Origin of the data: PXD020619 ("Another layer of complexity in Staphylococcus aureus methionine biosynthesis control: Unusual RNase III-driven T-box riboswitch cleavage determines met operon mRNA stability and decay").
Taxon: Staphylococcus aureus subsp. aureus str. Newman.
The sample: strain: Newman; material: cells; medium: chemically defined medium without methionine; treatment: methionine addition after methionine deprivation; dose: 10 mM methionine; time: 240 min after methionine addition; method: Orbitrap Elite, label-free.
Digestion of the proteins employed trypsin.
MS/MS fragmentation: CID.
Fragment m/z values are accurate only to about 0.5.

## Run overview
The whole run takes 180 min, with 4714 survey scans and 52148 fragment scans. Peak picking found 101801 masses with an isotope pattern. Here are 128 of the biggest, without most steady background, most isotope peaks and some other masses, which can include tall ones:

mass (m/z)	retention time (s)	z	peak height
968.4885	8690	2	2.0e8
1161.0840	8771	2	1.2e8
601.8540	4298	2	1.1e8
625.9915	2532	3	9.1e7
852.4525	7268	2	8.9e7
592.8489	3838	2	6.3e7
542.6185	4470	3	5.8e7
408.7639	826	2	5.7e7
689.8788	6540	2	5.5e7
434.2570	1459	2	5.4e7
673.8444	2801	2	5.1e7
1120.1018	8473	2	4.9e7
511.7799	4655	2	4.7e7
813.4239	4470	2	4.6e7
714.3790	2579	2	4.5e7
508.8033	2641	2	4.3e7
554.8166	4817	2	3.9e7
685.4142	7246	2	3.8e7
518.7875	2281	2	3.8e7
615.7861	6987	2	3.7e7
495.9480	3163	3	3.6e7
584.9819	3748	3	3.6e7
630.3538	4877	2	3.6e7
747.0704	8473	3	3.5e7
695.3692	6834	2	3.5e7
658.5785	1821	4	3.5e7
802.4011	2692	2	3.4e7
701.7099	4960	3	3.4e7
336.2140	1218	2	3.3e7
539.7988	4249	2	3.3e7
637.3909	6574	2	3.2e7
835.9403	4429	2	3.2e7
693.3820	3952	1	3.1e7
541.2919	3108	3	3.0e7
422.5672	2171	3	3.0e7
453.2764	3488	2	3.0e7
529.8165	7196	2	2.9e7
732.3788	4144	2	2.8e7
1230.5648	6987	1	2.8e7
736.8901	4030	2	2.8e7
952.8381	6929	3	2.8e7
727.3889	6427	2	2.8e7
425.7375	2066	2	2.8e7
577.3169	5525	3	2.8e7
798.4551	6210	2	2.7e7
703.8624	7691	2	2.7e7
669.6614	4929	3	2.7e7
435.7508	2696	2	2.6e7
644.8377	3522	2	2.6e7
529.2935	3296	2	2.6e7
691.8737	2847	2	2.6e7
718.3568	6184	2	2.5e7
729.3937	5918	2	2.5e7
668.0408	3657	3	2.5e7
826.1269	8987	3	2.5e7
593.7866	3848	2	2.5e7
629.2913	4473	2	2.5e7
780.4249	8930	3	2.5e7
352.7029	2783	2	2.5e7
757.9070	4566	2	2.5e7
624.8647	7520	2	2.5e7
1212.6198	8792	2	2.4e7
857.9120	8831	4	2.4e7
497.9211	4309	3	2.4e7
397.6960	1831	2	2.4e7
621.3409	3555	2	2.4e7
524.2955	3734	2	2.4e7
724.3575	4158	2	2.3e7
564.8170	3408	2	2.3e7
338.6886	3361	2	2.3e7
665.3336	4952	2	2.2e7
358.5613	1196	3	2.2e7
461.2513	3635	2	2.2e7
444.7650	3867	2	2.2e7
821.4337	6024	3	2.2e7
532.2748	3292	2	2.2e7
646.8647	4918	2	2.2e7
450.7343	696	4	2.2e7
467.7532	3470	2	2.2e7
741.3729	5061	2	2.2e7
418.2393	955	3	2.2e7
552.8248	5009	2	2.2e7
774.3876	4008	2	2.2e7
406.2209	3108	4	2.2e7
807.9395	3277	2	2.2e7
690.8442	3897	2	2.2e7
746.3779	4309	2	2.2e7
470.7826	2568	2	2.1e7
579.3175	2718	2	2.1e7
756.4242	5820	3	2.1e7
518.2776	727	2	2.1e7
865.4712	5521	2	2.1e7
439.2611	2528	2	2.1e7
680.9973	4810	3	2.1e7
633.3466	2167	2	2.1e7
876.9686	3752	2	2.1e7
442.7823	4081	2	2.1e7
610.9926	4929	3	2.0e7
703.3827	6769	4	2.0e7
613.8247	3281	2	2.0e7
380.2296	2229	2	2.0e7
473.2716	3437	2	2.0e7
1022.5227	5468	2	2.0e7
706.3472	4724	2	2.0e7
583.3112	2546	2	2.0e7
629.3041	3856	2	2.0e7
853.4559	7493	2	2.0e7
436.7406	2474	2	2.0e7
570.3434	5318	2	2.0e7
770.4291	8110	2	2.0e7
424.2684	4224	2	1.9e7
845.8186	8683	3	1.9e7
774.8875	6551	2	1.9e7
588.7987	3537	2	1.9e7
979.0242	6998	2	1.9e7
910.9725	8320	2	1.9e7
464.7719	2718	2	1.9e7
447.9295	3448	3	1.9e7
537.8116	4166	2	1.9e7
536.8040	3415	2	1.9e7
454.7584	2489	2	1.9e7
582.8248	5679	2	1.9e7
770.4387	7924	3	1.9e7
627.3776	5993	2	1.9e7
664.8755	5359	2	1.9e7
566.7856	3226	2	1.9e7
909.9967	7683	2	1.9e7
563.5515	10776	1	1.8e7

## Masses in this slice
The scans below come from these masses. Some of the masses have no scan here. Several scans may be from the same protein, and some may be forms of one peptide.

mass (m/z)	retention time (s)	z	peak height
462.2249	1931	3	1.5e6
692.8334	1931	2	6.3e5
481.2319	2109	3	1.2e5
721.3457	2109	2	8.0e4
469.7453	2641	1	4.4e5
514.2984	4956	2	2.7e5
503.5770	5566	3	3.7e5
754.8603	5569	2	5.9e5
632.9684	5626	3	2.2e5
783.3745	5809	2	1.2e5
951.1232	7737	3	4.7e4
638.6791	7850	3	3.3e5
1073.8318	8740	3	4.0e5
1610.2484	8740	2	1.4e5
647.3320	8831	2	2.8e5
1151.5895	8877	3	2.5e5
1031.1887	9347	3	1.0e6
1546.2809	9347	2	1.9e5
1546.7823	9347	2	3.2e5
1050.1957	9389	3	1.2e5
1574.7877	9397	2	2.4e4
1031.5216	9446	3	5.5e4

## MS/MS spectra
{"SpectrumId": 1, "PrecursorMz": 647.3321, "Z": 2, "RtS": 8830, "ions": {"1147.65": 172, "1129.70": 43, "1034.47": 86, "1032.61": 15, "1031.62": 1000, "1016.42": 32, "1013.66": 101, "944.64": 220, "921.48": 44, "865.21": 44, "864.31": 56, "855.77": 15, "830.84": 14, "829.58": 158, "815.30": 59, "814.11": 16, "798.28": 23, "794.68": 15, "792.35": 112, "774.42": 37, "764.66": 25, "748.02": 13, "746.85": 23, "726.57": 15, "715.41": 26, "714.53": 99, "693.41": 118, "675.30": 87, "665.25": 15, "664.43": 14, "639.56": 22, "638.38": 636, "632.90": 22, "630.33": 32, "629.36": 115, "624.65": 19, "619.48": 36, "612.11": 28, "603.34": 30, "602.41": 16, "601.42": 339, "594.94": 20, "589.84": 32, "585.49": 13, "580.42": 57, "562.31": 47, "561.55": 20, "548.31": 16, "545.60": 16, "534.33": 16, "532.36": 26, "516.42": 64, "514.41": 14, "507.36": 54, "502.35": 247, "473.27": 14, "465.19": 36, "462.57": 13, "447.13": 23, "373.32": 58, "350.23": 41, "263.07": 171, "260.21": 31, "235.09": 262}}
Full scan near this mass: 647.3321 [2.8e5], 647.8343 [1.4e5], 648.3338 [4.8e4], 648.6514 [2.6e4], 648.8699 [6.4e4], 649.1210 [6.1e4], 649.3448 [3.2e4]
Assigned peaks:
- y9, 1031.62
- p-18^2, 638.38
- y5, 601.42
- a2, 235.09
- y4, 502.35
- y8, 944.64
- b10, 1147.65
- b2, 263.07
- y7, 829.58
- b6, 693.41
- b7, 792.35
- y9-18, 1013.66
- y6, 714.53
- b6-18, 675.30
- b9, 1034.47
- y9^2, 516.42
- y3, 373.32
- y9-18^2, 507.36
- b5-18, 562.31
- b8, 921.48
- b10-18, 1129.70
- b3, 350.23
- b7-18, 774.42
- b4, 465.19
- y10^2, 589.84
- b9-18, 1016.42
- y2, 260.21
- y6+i, 715.41
- b4-18, 447.13
- y5+i, 602.41
- y9+i, 1032.61
Candidate sequences:
* DFSDDIVELLK - very high

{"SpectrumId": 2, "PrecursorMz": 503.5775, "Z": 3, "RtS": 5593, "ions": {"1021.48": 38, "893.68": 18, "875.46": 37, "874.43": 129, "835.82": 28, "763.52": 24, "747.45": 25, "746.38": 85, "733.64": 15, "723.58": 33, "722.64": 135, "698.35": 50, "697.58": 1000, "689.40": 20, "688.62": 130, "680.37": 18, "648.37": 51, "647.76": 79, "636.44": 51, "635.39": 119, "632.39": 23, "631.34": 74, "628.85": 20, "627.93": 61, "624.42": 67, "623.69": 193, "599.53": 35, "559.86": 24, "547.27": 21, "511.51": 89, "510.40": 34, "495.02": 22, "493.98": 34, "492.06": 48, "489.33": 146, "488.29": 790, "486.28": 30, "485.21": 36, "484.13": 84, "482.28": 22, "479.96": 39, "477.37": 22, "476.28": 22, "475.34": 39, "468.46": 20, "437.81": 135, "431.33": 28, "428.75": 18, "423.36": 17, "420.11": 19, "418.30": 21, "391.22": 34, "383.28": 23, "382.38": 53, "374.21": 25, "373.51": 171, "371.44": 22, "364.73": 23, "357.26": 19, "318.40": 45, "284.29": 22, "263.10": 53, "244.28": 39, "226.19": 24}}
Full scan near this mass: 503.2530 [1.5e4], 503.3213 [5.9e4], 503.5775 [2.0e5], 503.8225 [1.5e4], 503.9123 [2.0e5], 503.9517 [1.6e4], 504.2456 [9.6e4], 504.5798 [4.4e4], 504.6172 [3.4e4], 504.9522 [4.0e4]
Assigned peaks:
- b11^2, 697.58
- y4, 488.29
- b10^2, 623.69
- y4+i, 489.33
- b7^2, 437.81
- b11-18^2, 688.62
- b7, 874.43
- y5, 635.39
- b8^2, 511.51
- b6, 746.38
- b4, 484.13
- b5, 631.34
- y6^2, 382.38
- y2, 263.10
- y5+i, 636.44
- b8, 1021.48
- b7+i, 875.46
- b4+i, 485.21
- y3, 391.22
- b6+i, 747.45
- b9^2, 559.86
- y6, 763.52
- b5+i, 632.39
Candidate sequences:
* RDPDFDQFPKFP - very high

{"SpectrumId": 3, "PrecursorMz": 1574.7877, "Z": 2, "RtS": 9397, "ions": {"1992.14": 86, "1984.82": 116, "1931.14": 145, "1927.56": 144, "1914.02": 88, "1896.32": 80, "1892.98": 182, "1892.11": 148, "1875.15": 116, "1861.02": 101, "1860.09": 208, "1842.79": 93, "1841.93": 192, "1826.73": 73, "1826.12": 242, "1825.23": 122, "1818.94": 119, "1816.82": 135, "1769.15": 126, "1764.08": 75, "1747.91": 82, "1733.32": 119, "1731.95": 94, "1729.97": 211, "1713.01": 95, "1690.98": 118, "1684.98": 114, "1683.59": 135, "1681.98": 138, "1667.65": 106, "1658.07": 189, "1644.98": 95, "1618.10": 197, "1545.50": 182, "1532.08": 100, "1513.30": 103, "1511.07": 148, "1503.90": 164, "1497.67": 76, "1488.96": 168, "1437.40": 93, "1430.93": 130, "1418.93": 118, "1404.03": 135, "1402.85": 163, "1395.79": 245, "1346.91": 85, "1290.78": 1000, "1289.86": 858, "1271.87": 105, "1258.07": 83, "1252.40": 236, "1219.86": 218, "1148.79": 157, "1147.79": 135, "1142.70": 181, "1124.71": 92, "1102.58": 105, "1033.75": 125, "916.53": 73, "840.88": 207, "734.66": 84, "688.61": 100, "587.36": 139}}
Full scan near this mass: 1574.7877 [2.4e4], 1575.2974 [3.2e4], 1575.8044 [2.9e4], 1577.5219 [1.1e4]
Assigned peaks:
- y13, 1289.86
- b17-17, 1729.97
- b18, 1860.09
- y18+i, 1892.98
- y15, 1503.90
- y14, 1402.85
- y18, 1892.11
- b19, 1931.14
- y6, 587.36
- y14+i, 1404.03
- y11, 1147.79
- y13-18, 1271.87
- b18+i, 1861.02
- y17, 1731.95
- b19-17, 1914.02
- y7, 734.66
Candidate sequences:
* (+57.02)-GYAVGGGNVLNVVC(+57.02)DLTIAADNAIFGQTGPK - very low

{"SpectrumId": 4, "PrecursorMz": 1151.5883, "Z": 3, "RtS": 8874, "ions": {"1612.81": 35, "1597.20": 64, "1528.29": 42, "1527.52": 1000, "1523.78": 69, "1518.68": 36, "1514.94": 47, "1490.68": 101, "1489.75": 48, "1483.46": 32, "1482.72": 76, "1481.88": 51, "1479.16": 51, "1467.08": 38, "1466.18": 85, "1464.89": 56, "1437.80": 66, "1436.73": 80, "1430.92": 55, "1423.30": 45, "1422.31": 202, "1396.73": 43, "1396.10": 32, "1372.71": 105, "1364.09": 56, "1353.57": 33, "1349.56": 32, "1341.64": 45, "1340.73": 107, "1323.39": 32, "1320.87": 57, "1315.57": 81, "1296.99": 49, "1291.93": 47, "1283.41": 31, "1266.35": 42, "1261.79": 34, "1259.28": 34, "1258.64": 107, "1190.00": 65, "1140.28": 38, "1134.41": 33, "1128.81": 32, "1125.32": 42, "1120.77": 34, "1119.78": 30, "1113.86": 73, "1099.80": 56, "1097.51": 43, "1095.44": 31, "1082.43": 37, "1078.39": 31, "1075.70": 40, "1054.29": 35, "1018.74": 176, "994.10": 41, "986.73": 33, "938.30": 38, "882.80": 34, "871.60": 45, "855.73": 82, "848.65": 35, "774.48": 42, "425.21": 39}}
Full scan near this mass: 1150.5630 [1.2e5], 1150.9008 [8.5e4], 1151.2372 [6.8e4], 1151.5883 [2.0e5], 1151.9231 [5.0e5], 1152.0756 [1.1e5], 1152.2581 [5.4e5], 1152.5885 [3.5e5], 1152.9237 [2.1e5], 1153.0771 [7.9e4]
Assigned peaks:
- y26^2, 1490.68
- b24-18^3, 855.73
- y21^2, 1190.00
- b29^2, 1597.20
- y9, 1099.80
- b14, 1481.88
- y23^2, 1296.99
- b24^2, 1291.93
- y7, 871.60
- b7, 774.48
- b10, 1075.70
- y16^2, 938.30
- b12, 1261.79
Candidate sequences:
* DGTSIHYSTLGEGYPIVLIHTVLDNYSVFNK - high

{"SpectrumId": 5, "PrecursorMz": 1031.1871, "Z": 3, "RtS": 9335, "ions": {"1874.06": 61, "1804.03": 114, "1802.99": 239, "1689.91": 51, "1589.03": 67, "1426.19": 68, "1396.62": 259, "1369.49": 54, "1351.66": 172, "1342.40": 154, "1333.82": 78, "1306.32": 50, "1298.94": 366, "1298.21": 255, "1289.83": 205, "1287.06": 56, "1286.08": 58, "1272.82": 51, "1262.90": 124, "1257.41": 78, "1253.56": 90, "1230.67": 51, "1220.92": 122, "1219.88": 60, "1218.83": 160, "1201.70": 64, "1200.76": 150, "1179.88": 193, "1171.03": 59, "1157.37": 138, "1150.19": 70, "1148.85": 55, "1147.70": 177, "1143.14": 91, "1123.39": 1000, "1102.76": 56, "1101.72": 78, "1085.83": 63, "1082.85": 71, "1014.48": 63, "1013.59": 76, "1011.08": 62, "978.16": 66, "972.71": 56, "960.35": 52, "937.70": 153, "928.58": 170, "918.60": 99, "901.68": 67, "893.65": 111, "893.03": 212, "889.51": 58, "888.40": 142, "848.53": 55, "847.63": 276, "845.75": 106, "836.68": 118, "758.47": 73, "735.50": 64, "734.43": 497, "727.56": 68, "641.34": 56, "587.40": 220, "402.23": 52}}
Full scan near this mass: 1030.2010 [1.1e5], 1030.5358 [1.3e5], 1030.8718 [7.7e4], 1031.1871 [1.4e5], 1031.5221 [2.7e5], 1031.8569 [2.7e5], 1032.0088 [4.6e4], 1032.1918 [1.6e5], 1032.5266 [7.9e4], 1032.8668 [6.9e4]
Assigned peaks:
- b23^2, 1123.39
- y7, 734.43
- y8, 847.63
- b28^2, 1396.62
- b18, 1802.99
- y6, 587.40
- b18-18^2, 893.03
- y13, 1289.83
- b24^2, 1179.88
- y11, 1147.70
- y27^2, 1351.66
- b19-18^2, 928.58
- y12, 1218.83
- y27-18^2, 1342.40
- b19^2 or y18-18^2, 937.70
- b13, 1200.76
- b10, 888.40
- b17-18^2, 836.68
- b18+i, 1804.03
- b17^2, 845.75
- y9, 918.60
- b25^2, 1253.56
- b12, 1101.72
- b9-17, 758.47
- y22-18^2, 1150.19
- b16, 1589.03
- y9-17, 901.68
- y7+i, 735.50
- b19, 1874.06
- y12+i, 1219.88
- b10+i, 889.51
- y11+i, 1148.85
- y8+i, 848.53
- y4, 402.23
- b17, 1689.91
Candidate sequences:
* GYAVGGGNVLNVVC(+57.02)DLTIAADNAIFGQTGPK - high

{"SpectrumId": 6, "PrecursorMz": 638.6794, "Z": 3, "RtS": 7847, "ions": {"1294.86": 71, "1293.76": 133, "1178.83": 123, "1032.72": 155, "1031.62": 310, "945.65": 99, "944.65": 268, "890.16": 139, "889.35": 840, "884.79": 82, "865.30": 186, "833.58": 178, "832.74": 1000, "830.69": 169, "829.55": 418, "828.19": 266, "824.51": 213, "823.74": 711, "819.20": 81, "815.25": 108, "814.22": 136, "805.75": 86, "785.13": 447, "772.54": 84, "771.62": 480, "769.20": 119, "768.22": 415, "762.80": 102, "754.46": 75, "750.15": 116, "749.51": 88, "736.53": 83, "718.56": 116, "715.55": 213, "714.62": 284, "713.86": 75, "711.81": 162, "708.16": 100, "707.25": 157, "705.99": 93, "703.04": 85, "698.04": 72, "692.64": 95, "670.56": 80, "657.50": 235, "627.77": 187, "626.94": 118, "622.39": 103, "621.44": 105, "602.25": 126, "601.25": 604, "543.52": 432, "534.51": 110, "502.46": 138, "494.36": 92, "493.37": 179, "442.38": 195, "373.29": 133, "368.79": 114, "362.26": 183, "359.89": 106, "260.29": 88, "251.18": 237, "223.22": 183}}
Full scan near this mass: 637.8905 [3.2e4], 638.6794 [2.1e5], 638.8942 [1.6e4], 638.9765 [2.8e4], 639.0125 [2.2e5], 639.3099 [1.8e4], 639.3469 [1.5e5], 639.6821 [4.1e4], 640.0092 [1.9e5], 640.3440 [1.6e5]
Compared with scan 1, the neutral mass is about 620.37 Da heavier. The peaks in common include scan 1's y2, y3, y4, y6, y7, y8 and y9.
Assigned peaks:
- y14^2, 832.74
- y15^2, 889.35
- b10^2 or y5, 601.25
- b13^2, 771.62
- b9^2, 543.52
- y7, 829.55
- y13^2, 768.22
- y9, 1031.62
- y6, 714.62
- y8, 944.65
- b14^2, 828.19
- b2, 251.18
- b11^2, 657.50
- b7^2, 442.38
- a2, 223.22
- b3-18, 362.26
- b4, 493.37
- y7+i, 830.69
- b12^2, 707.25
- y9+i, 1032.72
- y4, 502.46
- y3, 373.29
- y11, 1293.76
- b6^2, 368.79
- b9-18^2, 534.51
- b5, 621.44
- y8+i, 945.65
- y2, 260.29
- b6, 736.53
- b15^2, 884.79
- b14-18^2, 819.20
- b12-18^2, 698.04
- y11+i, 1294.86
Candidate sequences:
* HIEIKDFSDDIVELLK - very high

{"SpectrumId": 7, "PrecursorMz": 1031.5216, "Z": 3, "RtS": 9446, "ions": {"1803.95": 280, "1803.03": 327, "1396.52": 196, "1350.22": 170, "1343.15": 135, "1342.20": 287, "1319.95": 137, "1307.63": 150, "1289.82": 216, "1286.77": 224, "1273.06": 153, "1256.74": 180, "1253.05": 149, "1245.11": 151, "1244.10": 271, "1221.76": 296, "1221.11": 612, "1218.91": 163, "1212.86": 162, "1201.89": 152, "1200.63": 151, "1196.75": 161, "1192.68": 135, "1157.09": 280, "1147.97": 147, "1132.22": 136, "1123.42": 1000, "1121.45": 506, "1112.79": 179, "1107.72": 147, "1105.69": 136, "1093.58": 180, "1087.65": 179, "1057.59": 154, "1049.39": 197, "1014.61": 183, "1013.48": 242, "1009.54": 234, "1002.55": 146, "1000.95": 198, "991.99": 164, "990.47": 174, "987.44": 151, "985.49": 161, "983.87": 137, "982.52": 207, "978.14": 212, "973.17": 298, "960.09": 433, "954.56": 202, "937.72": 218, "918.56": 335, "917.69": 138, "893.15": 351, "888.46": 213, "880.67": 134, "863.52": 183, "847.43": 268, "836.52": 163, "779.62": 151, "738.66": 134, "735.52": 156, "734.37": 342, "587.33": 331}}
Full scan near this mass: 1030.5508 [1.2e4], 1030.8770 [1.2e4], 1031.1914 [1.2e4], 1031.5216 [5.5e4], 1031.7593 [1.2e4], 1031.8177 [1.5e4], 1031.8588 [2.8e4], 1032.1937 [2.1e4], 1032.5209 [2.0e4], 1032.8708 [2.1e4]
Assigned peaks:
- b23^2, 1123.42
- b18-18^2, 893.15
- y7, 734.37
- y9, 918.56
- y6, 587.33
- b18, 1803.03
- b20^2, 973.17
- y27-18^2, 1342.20
- b18+i, 1803.95
- b25-18^2, 1244.10
- y8, 847.43
- b10, 888.46
- b28^2, 1396.52
- y21-18^2, 1093.58
- b22^2, 1087.65
- b17-18^2, 836.52
- b11-17, 985.49
- y7+i, 735.52
- b13, 1200.63
- b25^2, 1253.05
- b11, 1002.55
- b15^2, 738.66
Candidate sequences:
* GYAVGGGNVLNVVC(+57.02)DLTIAADNAIFGQTGPK via the M+1 peak - high

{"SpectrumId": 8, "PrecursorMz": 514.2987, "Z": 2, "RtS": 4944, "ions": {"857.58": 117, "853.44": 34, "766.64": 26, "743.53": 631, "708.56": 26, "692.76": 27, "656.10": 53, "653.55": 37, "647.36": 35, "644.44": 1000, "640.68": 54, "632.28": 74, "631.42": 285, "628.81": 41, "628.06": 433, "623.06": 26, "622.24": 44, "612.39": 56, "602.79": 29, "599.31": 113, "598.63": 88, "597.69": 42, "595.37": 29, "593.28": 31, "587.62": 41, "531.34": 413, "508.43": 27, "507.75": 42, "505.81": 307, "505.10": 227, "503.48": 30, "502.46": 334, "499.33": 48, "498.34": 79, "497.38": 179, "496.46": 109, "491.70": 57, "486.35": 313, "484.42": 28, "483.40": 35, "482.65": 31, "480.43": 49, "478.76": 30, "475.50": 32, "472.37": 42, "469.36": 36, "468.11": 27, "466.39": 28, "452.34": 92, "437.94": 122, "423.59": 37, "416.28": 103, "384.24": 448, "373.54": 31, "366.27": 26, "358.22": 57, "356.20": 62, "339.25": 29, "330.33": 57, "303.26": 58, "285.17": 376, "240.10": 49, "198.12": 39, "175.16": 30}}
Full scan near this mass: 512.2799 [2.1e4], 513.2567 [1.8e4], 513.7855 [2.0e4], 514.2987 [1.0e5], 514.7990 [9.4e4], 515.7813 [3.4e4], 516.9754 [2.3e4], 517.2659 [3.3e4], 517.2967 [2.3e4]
Assigned peaks:
- y5, 644.44
- y6, 743.53
- b3, 384.24
- y4, 531.34
- b2, 285.17
- b4, 497.38
- y7, 857.58
- y3, 416.28
- b4+i, 498.34
- a3, 356.20
- y2, 303.26
- b5, 612.39
- b4-17, 480.43
- a4, 469.36
- y1, 175.16
- b5-17, 595.37
- b3-18, 366.27
- b6-17, 708.56
Candidate sequences:
* (+57.02)-LNVLDLQR - moderate

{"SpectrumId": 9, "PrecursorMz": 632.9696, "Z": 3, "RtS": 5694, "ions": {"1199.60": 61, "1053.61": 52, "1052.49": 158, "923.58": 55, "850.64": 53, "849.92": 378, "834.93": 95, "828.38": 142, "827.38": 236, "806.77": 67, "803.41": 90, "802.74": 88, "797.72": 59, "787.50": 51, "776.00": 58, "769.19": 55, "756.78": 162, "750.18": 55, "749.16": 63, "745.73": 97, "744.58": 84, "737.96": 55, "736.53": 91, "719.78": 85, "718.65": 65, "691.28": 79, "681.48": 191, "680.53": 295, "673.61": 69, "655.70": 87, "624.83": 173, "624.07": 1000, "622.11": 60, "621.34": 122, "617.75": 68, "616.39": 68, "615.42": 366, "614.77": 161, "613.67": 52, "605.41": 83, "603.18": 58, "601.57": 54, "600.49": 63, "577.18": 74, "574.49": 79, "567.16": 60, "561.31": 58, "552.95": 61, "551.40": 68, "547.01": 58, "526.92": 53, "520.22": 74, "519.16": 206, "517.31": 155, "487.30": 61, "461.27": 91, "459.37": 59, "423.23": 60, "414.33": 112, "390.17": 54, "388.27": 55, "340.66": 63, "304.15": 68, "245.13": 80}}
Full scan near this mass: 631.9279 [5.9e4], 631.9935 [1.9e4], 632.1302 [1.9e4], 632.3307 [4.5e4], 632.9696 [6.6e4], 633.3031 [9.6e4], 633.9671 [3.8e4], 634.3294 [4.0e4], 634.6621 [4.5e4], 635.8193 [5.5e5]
Assigned peaks:
- y10^2, 624.07
- y10-18^2, 615.42
- y6, 680.53
- y7, 827.38
- b4-18, 519.16
- b8-18, 1052.49
- y5, 517.31
- y7+i, 828.38
- y7^2, 414.33
- y12^2, 745.73
- y12-18^2, 736.53
- y13^2, 802.74
- b4-18+i, 520.22
- y6^2, 340.66
- b9-18, 1199.60
- y4, 388.27
- b8-18+i, 1053.61
Candidate sequences:
* EYDEIKYEFYEGIAK - very high

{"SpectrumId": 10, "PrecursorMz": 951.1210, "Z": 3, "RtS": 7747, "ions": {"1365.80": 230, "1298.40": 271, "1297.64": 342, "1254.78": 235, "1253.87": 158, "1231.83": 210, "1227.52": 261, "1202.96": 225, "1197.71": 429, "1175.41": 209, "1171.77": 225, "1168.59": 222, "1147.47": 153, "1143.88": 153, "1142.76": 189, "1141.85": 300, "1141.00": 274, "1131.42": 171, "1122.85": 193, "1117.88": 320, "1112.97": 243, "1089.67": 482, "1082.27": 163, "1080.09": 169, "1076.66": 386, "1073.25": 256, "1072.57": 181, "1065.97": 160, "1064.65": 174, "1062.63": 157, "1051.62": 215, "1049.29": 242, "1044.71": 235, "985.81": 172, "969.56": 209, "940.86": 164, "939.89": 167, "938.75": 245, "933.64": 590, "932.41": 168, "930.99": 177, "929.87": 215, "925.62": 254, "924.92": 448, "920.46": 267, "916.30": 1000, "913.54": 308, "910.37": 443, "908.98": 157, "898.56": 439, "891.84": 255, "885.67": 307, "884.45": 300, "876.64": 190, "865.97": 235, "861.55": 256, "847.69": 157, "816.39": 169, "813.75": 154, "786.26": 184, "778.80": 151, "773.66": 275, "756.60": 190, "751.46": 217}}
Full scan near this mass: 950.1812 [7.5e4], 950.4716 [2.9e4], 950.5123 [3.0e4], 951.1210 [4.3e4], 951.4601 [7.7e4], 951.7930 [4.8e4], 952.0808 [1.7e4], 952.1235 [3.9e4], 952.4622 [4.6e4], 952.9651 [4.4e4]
Assigned peaks:
- y8, 898.56
- y21^2, 1076.66
- b17^2, 885.67
- y12, 1254.78
- y7, 751.46
- b24^2, 1231.83
- y9, 969.56
- y10-18, 1064.65
- b21^2, 1131.42
Candidate sequences:
* ARDDQNVSVIVLTGEGDLAFC(+57.02)SGGDQK - high

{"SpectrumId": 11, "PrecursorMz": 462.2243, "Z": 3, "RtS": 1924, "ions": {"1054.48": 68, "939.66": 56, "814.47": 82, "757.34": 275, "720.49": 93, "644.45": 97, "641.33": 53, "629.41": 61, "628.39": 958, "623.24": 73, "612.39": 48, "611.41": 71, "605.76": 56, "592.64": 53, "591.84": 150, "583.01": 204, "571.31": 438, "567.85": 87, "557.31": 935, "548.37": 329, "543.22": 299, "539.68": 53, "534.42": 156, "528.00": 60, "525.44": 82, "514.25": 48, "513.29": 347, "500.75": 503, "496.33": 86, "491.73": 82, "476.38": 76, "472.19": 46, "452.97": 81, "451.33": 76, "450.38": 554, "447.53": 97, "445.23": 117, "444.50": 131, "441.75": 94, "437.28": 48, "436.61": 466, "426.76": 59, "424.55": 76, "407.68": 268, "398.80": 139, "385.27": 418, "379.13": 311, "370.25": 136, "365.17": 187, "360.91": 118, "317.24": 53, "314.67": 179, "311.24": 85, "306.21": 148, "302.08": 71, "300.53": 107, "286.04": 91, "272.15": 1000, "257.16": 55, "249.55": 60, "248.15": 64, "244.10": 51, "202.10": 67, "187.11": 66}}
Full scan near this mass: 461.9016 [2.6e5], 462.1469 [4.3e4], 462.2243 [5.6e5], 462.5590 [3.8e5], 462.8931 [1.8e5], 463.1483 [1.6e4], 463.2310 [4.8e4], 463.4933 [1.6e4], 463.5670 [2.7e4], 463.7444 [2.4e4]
Assigned peaks:
- y2, 272.15
- y5, 628.39
- b11^2, 557.31
- b10^2, 500.75
- b9^2, 436.61
- b6, 571.31
- y3, 385.27
- y4, 513.29
- b11-18^2, 548.37
- y6^2 or b8^2, 379.13
- b8 or y6, 757.34
- y7^2, 407.68
- b7^2 or y5^2, 314.67
- y7-18^2, 398.80
- b8-18^2 or y6-18^2, 370.25
- b6^2, 286.04
- y4-17, 496.33
- b10-18^2, 491.73
- y7, 814.47
- y5-17, 611.41
- y5+i, 629.41
- b12^2, 605.76
- y4^2, 257.16
- y4+i, 514.25
- b5, 472.19
Candidate sequences:
* GHGGYVGEDQIPR - very high

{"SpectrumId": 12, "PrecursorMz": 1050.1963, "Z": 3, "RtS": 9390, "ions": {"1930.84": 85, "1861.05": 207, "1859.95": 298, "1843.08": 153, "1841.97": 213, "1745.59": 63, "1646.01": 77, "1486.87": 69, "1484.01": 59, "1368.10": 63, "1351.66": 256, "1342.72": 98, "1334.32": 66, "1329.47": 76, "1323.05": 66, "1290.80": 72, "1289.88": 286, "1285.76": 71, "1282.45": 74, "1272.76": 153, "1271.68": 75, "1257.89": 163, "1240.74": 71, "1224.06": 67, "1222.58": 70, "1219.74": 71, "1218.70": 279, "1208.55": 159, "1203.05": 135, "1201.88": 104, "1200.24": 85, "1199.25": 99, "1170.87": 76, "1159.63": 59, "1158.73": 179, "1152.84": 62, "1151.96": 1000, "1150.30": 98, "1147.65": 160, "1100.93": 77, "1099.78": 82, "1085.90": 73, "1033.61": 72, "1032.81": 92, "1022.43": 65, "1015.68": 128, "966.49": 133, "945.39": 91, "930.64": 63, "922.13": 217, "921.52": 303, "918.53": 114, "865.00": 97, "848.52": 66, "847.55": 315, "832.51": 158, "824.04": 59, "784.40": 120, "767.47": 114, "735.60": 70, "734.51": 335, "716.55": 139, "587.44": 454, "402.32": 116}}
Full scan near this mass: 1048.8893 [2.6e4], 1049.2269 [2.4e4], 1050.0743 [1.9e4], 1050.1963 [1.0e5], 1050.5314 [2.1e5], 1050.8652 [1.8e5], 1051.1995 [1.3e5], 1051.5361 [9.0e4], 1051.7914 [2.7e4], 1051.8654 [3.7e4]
Relative to scan 5, the neutral mass is about 57.03 Da heavier. Shared peaks include scan 5's y6, y7, y8, y9, y11, y12, y13 and y27^2. Moved by the same mass, divided by the ion's charge: scan 5's b12 to 1158.73, b13 to 1257.89, b16 to 1646.01, b18 to 1859.95, b23^2 to 1151.96.
Assigned peaks:
- b23^2, 1151.96
- y6, 587.44
- y7, 734.51
- y8, 847.55
- b18-18^2, 921.52
- b18, 1859.95
- y13, 1289.88
- y12, 1218.70
- y27^2, 1351.66
- b18-18, 1841.97
- b18+i, 1861.05
- b12, 1158.73
- b13, 1257.89
- y11, 1147.65
- b24^2 or y23^2, 1208.55
- b9, 832.51
- b18-18+i, 1843.08
- y13-17 or b25-18^2, 1272.76
- y7-18 or b8-17, 716.55
- b19^2, 966.49
- y10-17, 1015.68
- y4, 402.32
- y9, 918.53
- b24-18^2, 1199.25
- y22-18^2, 1150.30
- b17-18^2, 865.00
- y10, 1032.81
- b16, 1646.01
- y13-18, 1271.68
- y13+i, 1290.80
- y10+i, 1033.61
- b13-17, 1240.74
- y12+i, 1219.74
- y7+i, 735.60
- y15-17, 1486.87
- y8+i, 848.52
- y26^2, 1323.05
- b18^2, 930.64
- b12+i, 1159.63
Candidate sequences:
* (+57.02)-GYAVGGGNVLNVVC(+57.02)DLTIAADNAIFGQTGPK - moderate

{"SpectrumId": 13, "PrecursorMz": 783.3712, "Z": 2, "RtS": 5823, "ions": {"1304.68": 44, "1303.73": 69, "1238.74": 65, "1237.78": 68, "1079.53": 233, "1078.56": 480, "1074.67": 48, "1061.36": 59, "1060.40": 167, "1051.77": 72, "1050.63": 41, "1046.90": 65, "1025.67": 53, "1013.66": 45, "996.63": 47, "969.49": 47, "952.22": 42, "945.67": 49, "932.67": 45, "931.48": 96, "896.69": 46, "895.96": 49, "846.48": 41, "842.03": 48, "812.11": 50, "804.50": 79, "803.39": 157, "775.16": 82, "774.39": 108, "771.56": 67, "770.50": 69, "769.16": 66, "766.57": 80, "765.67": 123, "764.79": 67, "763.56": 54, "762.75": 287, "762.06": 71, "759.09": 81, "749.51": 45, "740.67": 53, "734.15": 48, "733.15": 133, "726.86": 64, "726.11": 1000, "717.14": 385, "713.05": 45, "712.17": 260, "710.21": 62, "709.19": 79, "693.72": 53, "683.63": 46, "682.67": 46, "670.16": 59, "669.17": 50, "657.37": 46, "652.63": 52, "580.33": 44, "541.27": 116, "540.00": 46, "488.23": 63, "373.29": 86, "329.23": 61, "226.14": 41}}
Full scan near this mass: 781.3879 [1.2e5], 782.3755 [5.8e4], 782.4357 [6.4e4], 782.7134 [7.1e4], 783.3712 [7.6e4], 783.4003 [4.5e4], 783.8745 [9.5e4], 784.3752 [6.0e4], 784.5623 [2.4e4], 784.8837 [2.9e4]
Against scan 2, this peptide measures about 57.02 Da heavier. Recurring here: that scan's y4. Moved by the same mass, divided by the ion's charge: scan 2's b4 to 541.27, b6 to 803.39, b7 to 931.48, b8 to 1078.56, b11^2 to 726.11.
Assigned peaks:
- b11^2, 726.11
- b8, 1078.56
- b11-18^2, 717.14
- b8+i, 1079.53
- b8-18, 1060.40
- b6, 803.39
- b4, 541.27
- p-18^2, 774.39
- b7, 931.48
- y3-18, 373.29
- b6+i, 804.50
- b10, 1303.73
- y10, 1237.78
- y10+i, 1238.74
- y4, 488.23
- b2, 329.23
- b8-18+i, 1061.36
- y8, 1025.67
- b7+i, 932.67
- b10+i, 1304.68
Candidate sequences:
* (+57.02)-RDPDFDQFPKFP - low
* RD(+57.02)PDFDQFPKFP - very low
The peaks do not settle the modification site.

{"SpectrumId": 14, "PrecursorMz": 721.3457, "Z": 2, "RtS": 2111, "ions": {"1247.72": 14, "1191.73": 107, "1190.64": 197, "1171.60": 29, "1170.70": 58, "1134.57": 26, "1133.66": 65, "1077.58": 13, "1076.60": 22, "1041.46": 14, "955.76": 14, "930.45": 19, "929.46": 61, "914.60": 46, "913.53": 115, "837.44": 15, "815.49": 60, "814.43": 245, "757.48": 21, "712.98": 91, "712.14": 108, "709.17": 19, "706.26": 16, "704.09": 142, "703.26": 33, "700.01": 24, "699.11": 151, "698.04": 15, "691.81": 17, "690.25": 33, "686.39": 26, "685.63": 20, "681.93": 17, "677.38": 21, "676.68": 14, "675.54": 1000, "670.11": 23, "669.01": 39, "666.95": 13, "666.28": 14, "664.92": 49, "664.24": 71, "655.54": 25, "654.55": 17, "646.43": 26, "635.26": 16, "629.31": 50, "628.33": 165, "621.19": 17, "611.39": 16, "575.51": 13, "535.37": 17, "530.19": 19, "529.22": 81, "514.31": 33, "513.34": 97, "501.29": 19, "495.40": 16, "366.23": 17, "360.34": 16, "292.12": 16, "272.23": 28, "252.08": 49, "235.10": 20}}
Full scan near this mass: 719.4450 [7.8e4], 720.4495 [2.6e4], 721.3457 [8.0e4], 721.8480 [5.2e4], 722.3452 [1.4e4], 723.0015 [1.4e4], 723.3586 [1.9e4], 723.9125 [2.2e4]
Relative to scan 11, this peptide measures about 57.03 Da heavier. Recurring here: scan 11's y2 and y4. Moved by the same mass: scan 11's b5 to 529.22.
Assigned peaks:
- y7 or b8, 814.43
- y11, 1190.64
- b6 or y5, 628.33
- y8, 913.53
- p-18^2, 712.14
- y11+i, 1191.73
- y4, 513.34
- b5, 529.22
- y10, 1133.66
- b9, 929.46
- b11, 1170.70
- b2, 252.08
- y8+i, 914.60
- y4+i, 514.31
- b11+i, 1171.60
- y2, 272.23
- y10+i, 1134.57
- y9, 1076.60
- y6, 757.48
- b2-17, 235.10
- b5+i, 530.19
- b9+i, 930.45
- y9+i, 1077.58
Candidate sequences:
* (+57.02)-GHGGYVGEDQIPR - high

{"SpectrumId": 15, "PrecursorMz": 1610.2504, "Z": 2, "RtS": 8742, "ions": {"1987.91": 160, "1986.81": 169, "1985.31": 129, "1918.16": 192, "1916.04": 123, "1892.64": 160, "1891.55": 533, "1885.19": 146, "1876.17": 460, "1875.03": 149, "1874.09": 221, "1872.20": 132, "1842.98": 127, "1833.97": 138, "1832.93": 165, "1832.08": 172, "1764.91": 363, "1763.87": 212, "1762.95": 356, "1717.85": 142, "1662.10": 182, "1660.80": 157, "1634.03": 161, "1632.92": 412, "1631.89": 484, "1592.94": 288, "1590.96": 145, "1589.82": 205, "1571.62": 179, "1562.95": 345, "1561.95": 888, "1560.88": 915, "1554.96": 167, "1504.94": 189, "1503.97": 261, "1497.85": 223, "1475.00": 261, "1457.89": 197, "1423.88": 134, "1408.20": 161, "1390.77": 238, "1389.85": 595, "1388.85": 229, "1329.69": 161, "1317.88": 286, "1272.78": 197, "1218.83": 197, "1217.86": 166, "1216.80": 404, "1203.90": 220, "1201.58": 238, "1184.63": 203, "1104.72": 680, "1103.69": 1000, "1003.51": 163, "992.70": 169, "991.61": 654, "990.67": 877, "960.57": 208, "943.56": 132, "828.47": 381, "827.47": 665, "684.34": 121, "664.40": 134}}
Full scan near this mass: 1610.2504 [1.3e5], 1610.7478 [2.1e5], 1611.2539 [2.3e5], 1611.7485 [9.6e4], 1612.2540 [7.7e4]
Assigned peaks:
- y9, 1103.69
- y14, 1560.88
- y14+i, 1561.95
- y8, 990.67
- y9+i, 1104.72
- y7, 827.47
- y8+i, 991.61
- y15, 1631.89
- y15+i, 1632.92
- y10, 1216.80
- y7+i, 828.47
- y16, 1762.95
- y11, 1317.88
- y13, 1503.97
- b13, 1201.58
- y12, 1388.85
- y16+i, 1763.87
- b10, 960.57
- b13-17, 1184.63
- b15, 1457.89
- y13+i, 1504.94
- b19, 1832.08
- y10+i, 1217.86
- b19+i, 1832.93
- a11, 1003.51
- b14, 1329.69
- y6, 664.40
- b10-17, 943.56
Candidate sequences:
* AAMNADTDGLAGLQQMAGDATLLYYTTDEAK - very high

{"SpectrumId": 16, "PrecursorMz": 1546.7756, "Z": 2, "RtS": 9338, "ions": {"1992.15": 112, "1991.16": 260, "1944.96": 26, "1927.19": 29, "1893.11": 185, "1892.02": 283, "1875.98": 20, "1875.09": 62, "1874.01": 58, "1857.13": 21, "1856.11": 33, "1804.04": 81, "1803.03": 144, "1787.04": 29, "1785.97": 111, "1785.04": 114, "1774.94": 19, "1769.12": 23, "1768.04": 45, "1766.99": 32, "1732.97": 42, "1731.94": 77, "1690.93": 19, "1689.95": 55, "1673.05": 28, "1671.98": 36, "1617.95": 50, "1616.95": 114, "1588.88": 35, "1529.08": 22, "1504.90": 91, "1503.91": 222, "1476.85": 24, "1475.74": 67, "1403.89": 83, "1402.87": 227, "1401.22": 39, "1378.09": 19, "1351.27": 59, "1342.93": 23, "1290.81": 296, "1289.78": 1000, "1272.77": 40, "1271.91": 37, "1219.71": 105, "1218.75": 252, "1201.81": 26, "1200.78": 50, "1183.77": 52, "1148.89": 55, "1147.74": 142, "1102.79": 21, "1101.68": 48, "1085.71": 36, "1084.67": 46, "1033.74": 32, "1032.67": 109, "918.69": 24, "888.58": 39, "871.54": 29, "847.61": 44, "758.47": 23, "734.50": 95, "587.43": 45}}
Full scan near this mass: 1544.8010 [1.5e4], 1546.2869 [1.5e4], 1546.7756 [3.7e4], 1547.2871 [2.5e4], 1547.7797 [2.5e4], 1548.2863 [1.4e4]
Assigned peaks:
- y13, 1289.78
- y13+i, 1290.81
- y18, 1892.02
- y19, 1991.16
- y12, 1218.75
- y14, 1402.87
- y15, 1503.91
- y18+i, 1893.11
- b18, 1803.03
- y11, 1147.74
- y16, 1616.95
- b18-18, 1785.04
- y19+i, 1992.15
- y10, 1032.67
- y12+i, 1219.71
- y7, 734.50
- y15+i, 1504.90
- y14+i, 1403.89
- b18+i, 1804.04
- y17, 1731.94
- b15, 1475.74
- y27^2, 1351.27
- y11+i, 1148.89
- b17, 1689.95
- b13-17, 1183.77
- b13, 1200.78
- y16+i, 1617.95
- b12, 1101.68
- b12-17, 1084.67
- y6, 587.43
- y8, 847.61
- y17+i, 1732.97
- y13-17, 1272.77
- b10, 888.58
- b12-17+i, 1085.71
- b17-18, 1671.98
- b16, 1588.88
- b19-18, 1856.11
- y10+i, 1033.74
- b20-18, 1927.19
- b10-17, 871.54
- b20, 1944.96
- b13+i, 1201.81
- y9, 918.69
- b15+i, 1476.85
- b9-17, 758.47
- b17+i, 1690.93
Candidate sequences:
* GYAVGGGNVLNVVC(+57.02)DLTIAADNAIFGQTGPK via the M+1 peak - moderate
* GYAVGGGNVLNVVC(+57.02)DLTIAADN(+0.98)AIFGQTGPK - very low
The extra dalton could be deamidation or an isotope peak.

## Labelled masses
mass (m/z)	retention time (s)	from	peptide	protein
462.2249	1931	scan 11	GHGGYVGEDQIPR	menB
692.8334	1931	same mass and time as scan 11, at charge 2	GHGGYVGEDQIPR	menB
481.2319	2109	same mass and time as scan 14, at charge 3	(+57.02)-GHGGYVGEDQIPR	menB
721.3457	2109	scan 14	(+57.02)-GHGGYVGEDQIPR	menB
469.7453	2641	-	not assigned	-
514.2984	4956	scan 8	(+57.02)-LNVLDLQR (uncertain)	menB, if the peptide is right
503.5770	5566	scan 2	RDPDFDQFPKFP	menB
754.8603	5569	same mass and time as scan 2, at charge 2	RDPDFDQFPKFP	menB
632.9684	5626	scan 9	EYDEIKYEFYEGIAK	menB
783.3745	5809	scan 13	(+57.02)-RDPDFDQFPKFP (uncertain)	menB, if the peptide is right
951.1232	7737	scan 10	ARDDQNVSVIVLTGEGDLAFC(+57.02)SGGDQK	menB
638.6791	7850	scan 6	HIEIKDFSDDIVELLK	Hydrolase (A0A0H3K7C3)
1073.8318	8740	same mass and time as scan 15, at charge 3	AAMNADTDGLAGLQQMAGDATLLYYTTDEAK	menB
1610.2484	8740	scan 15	AAMNADTDGLAGLQQMAGDATLLYYTTDEAK	menB
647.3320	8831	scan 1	DFSDDIVELLK	Hydrolase (A0A0H3K7C3)
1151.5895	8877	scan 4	DGTSIHYSTLGEGYPIVLIHTVLDNYSVFNK	Hydrolase (A0A0H3K7C3)
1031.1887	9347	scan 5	GYAVGGGNVLNVVC(+57.02)DLTIAADNAIFGQTGPK	menB
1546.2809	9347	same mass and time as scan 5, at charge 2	GYAVGGGNVLNVVC(+57.02)DLTIAADNAIFGQTGPK	menB
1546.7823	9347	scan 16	GYAVGGGNVLNVVC(+57.02)DLTIAADNAIFGQTGPK via the M+1 peak (uncertain)	menB
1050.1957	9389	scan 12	(+57.02)-GYAVGGGNVLNVVC(+57.02)DLTIAADNAIFGQTGPK (uncertain)	menB, if the peptide is right
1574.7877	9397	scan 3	(+57.02)-GYAVGGGNVLNVVC(+57.02)DLTIAADNAIFGQTGPK (only a guess)	menB, if the peptide is right
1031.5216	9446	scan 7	GYAVGGGNVLNVVC(+57.02)DLTIAADNAIFGQTGPK via the M+1 peak	menB

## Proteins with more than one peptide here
- Scans 1, 4 and 6: 3 peptides of Hydrolase (NWMN_0584, A0A0H3K7C3). These scans cover residues 8-38 and 65-80 of its 266 residues.
- Scans 2, 5, 7, 9, 10, 11, 14, 15 and 16: 6 peptides of 1,4-dihydroxy-2-naphthoyl-CoA synthase (menB, Q99V48). These scans cover residues 11-25, 52-78, 81-93, 116-146, 222-252 and 262-273 of its 273 residues. Scans 3, 8, 12 and 13 may belong here too.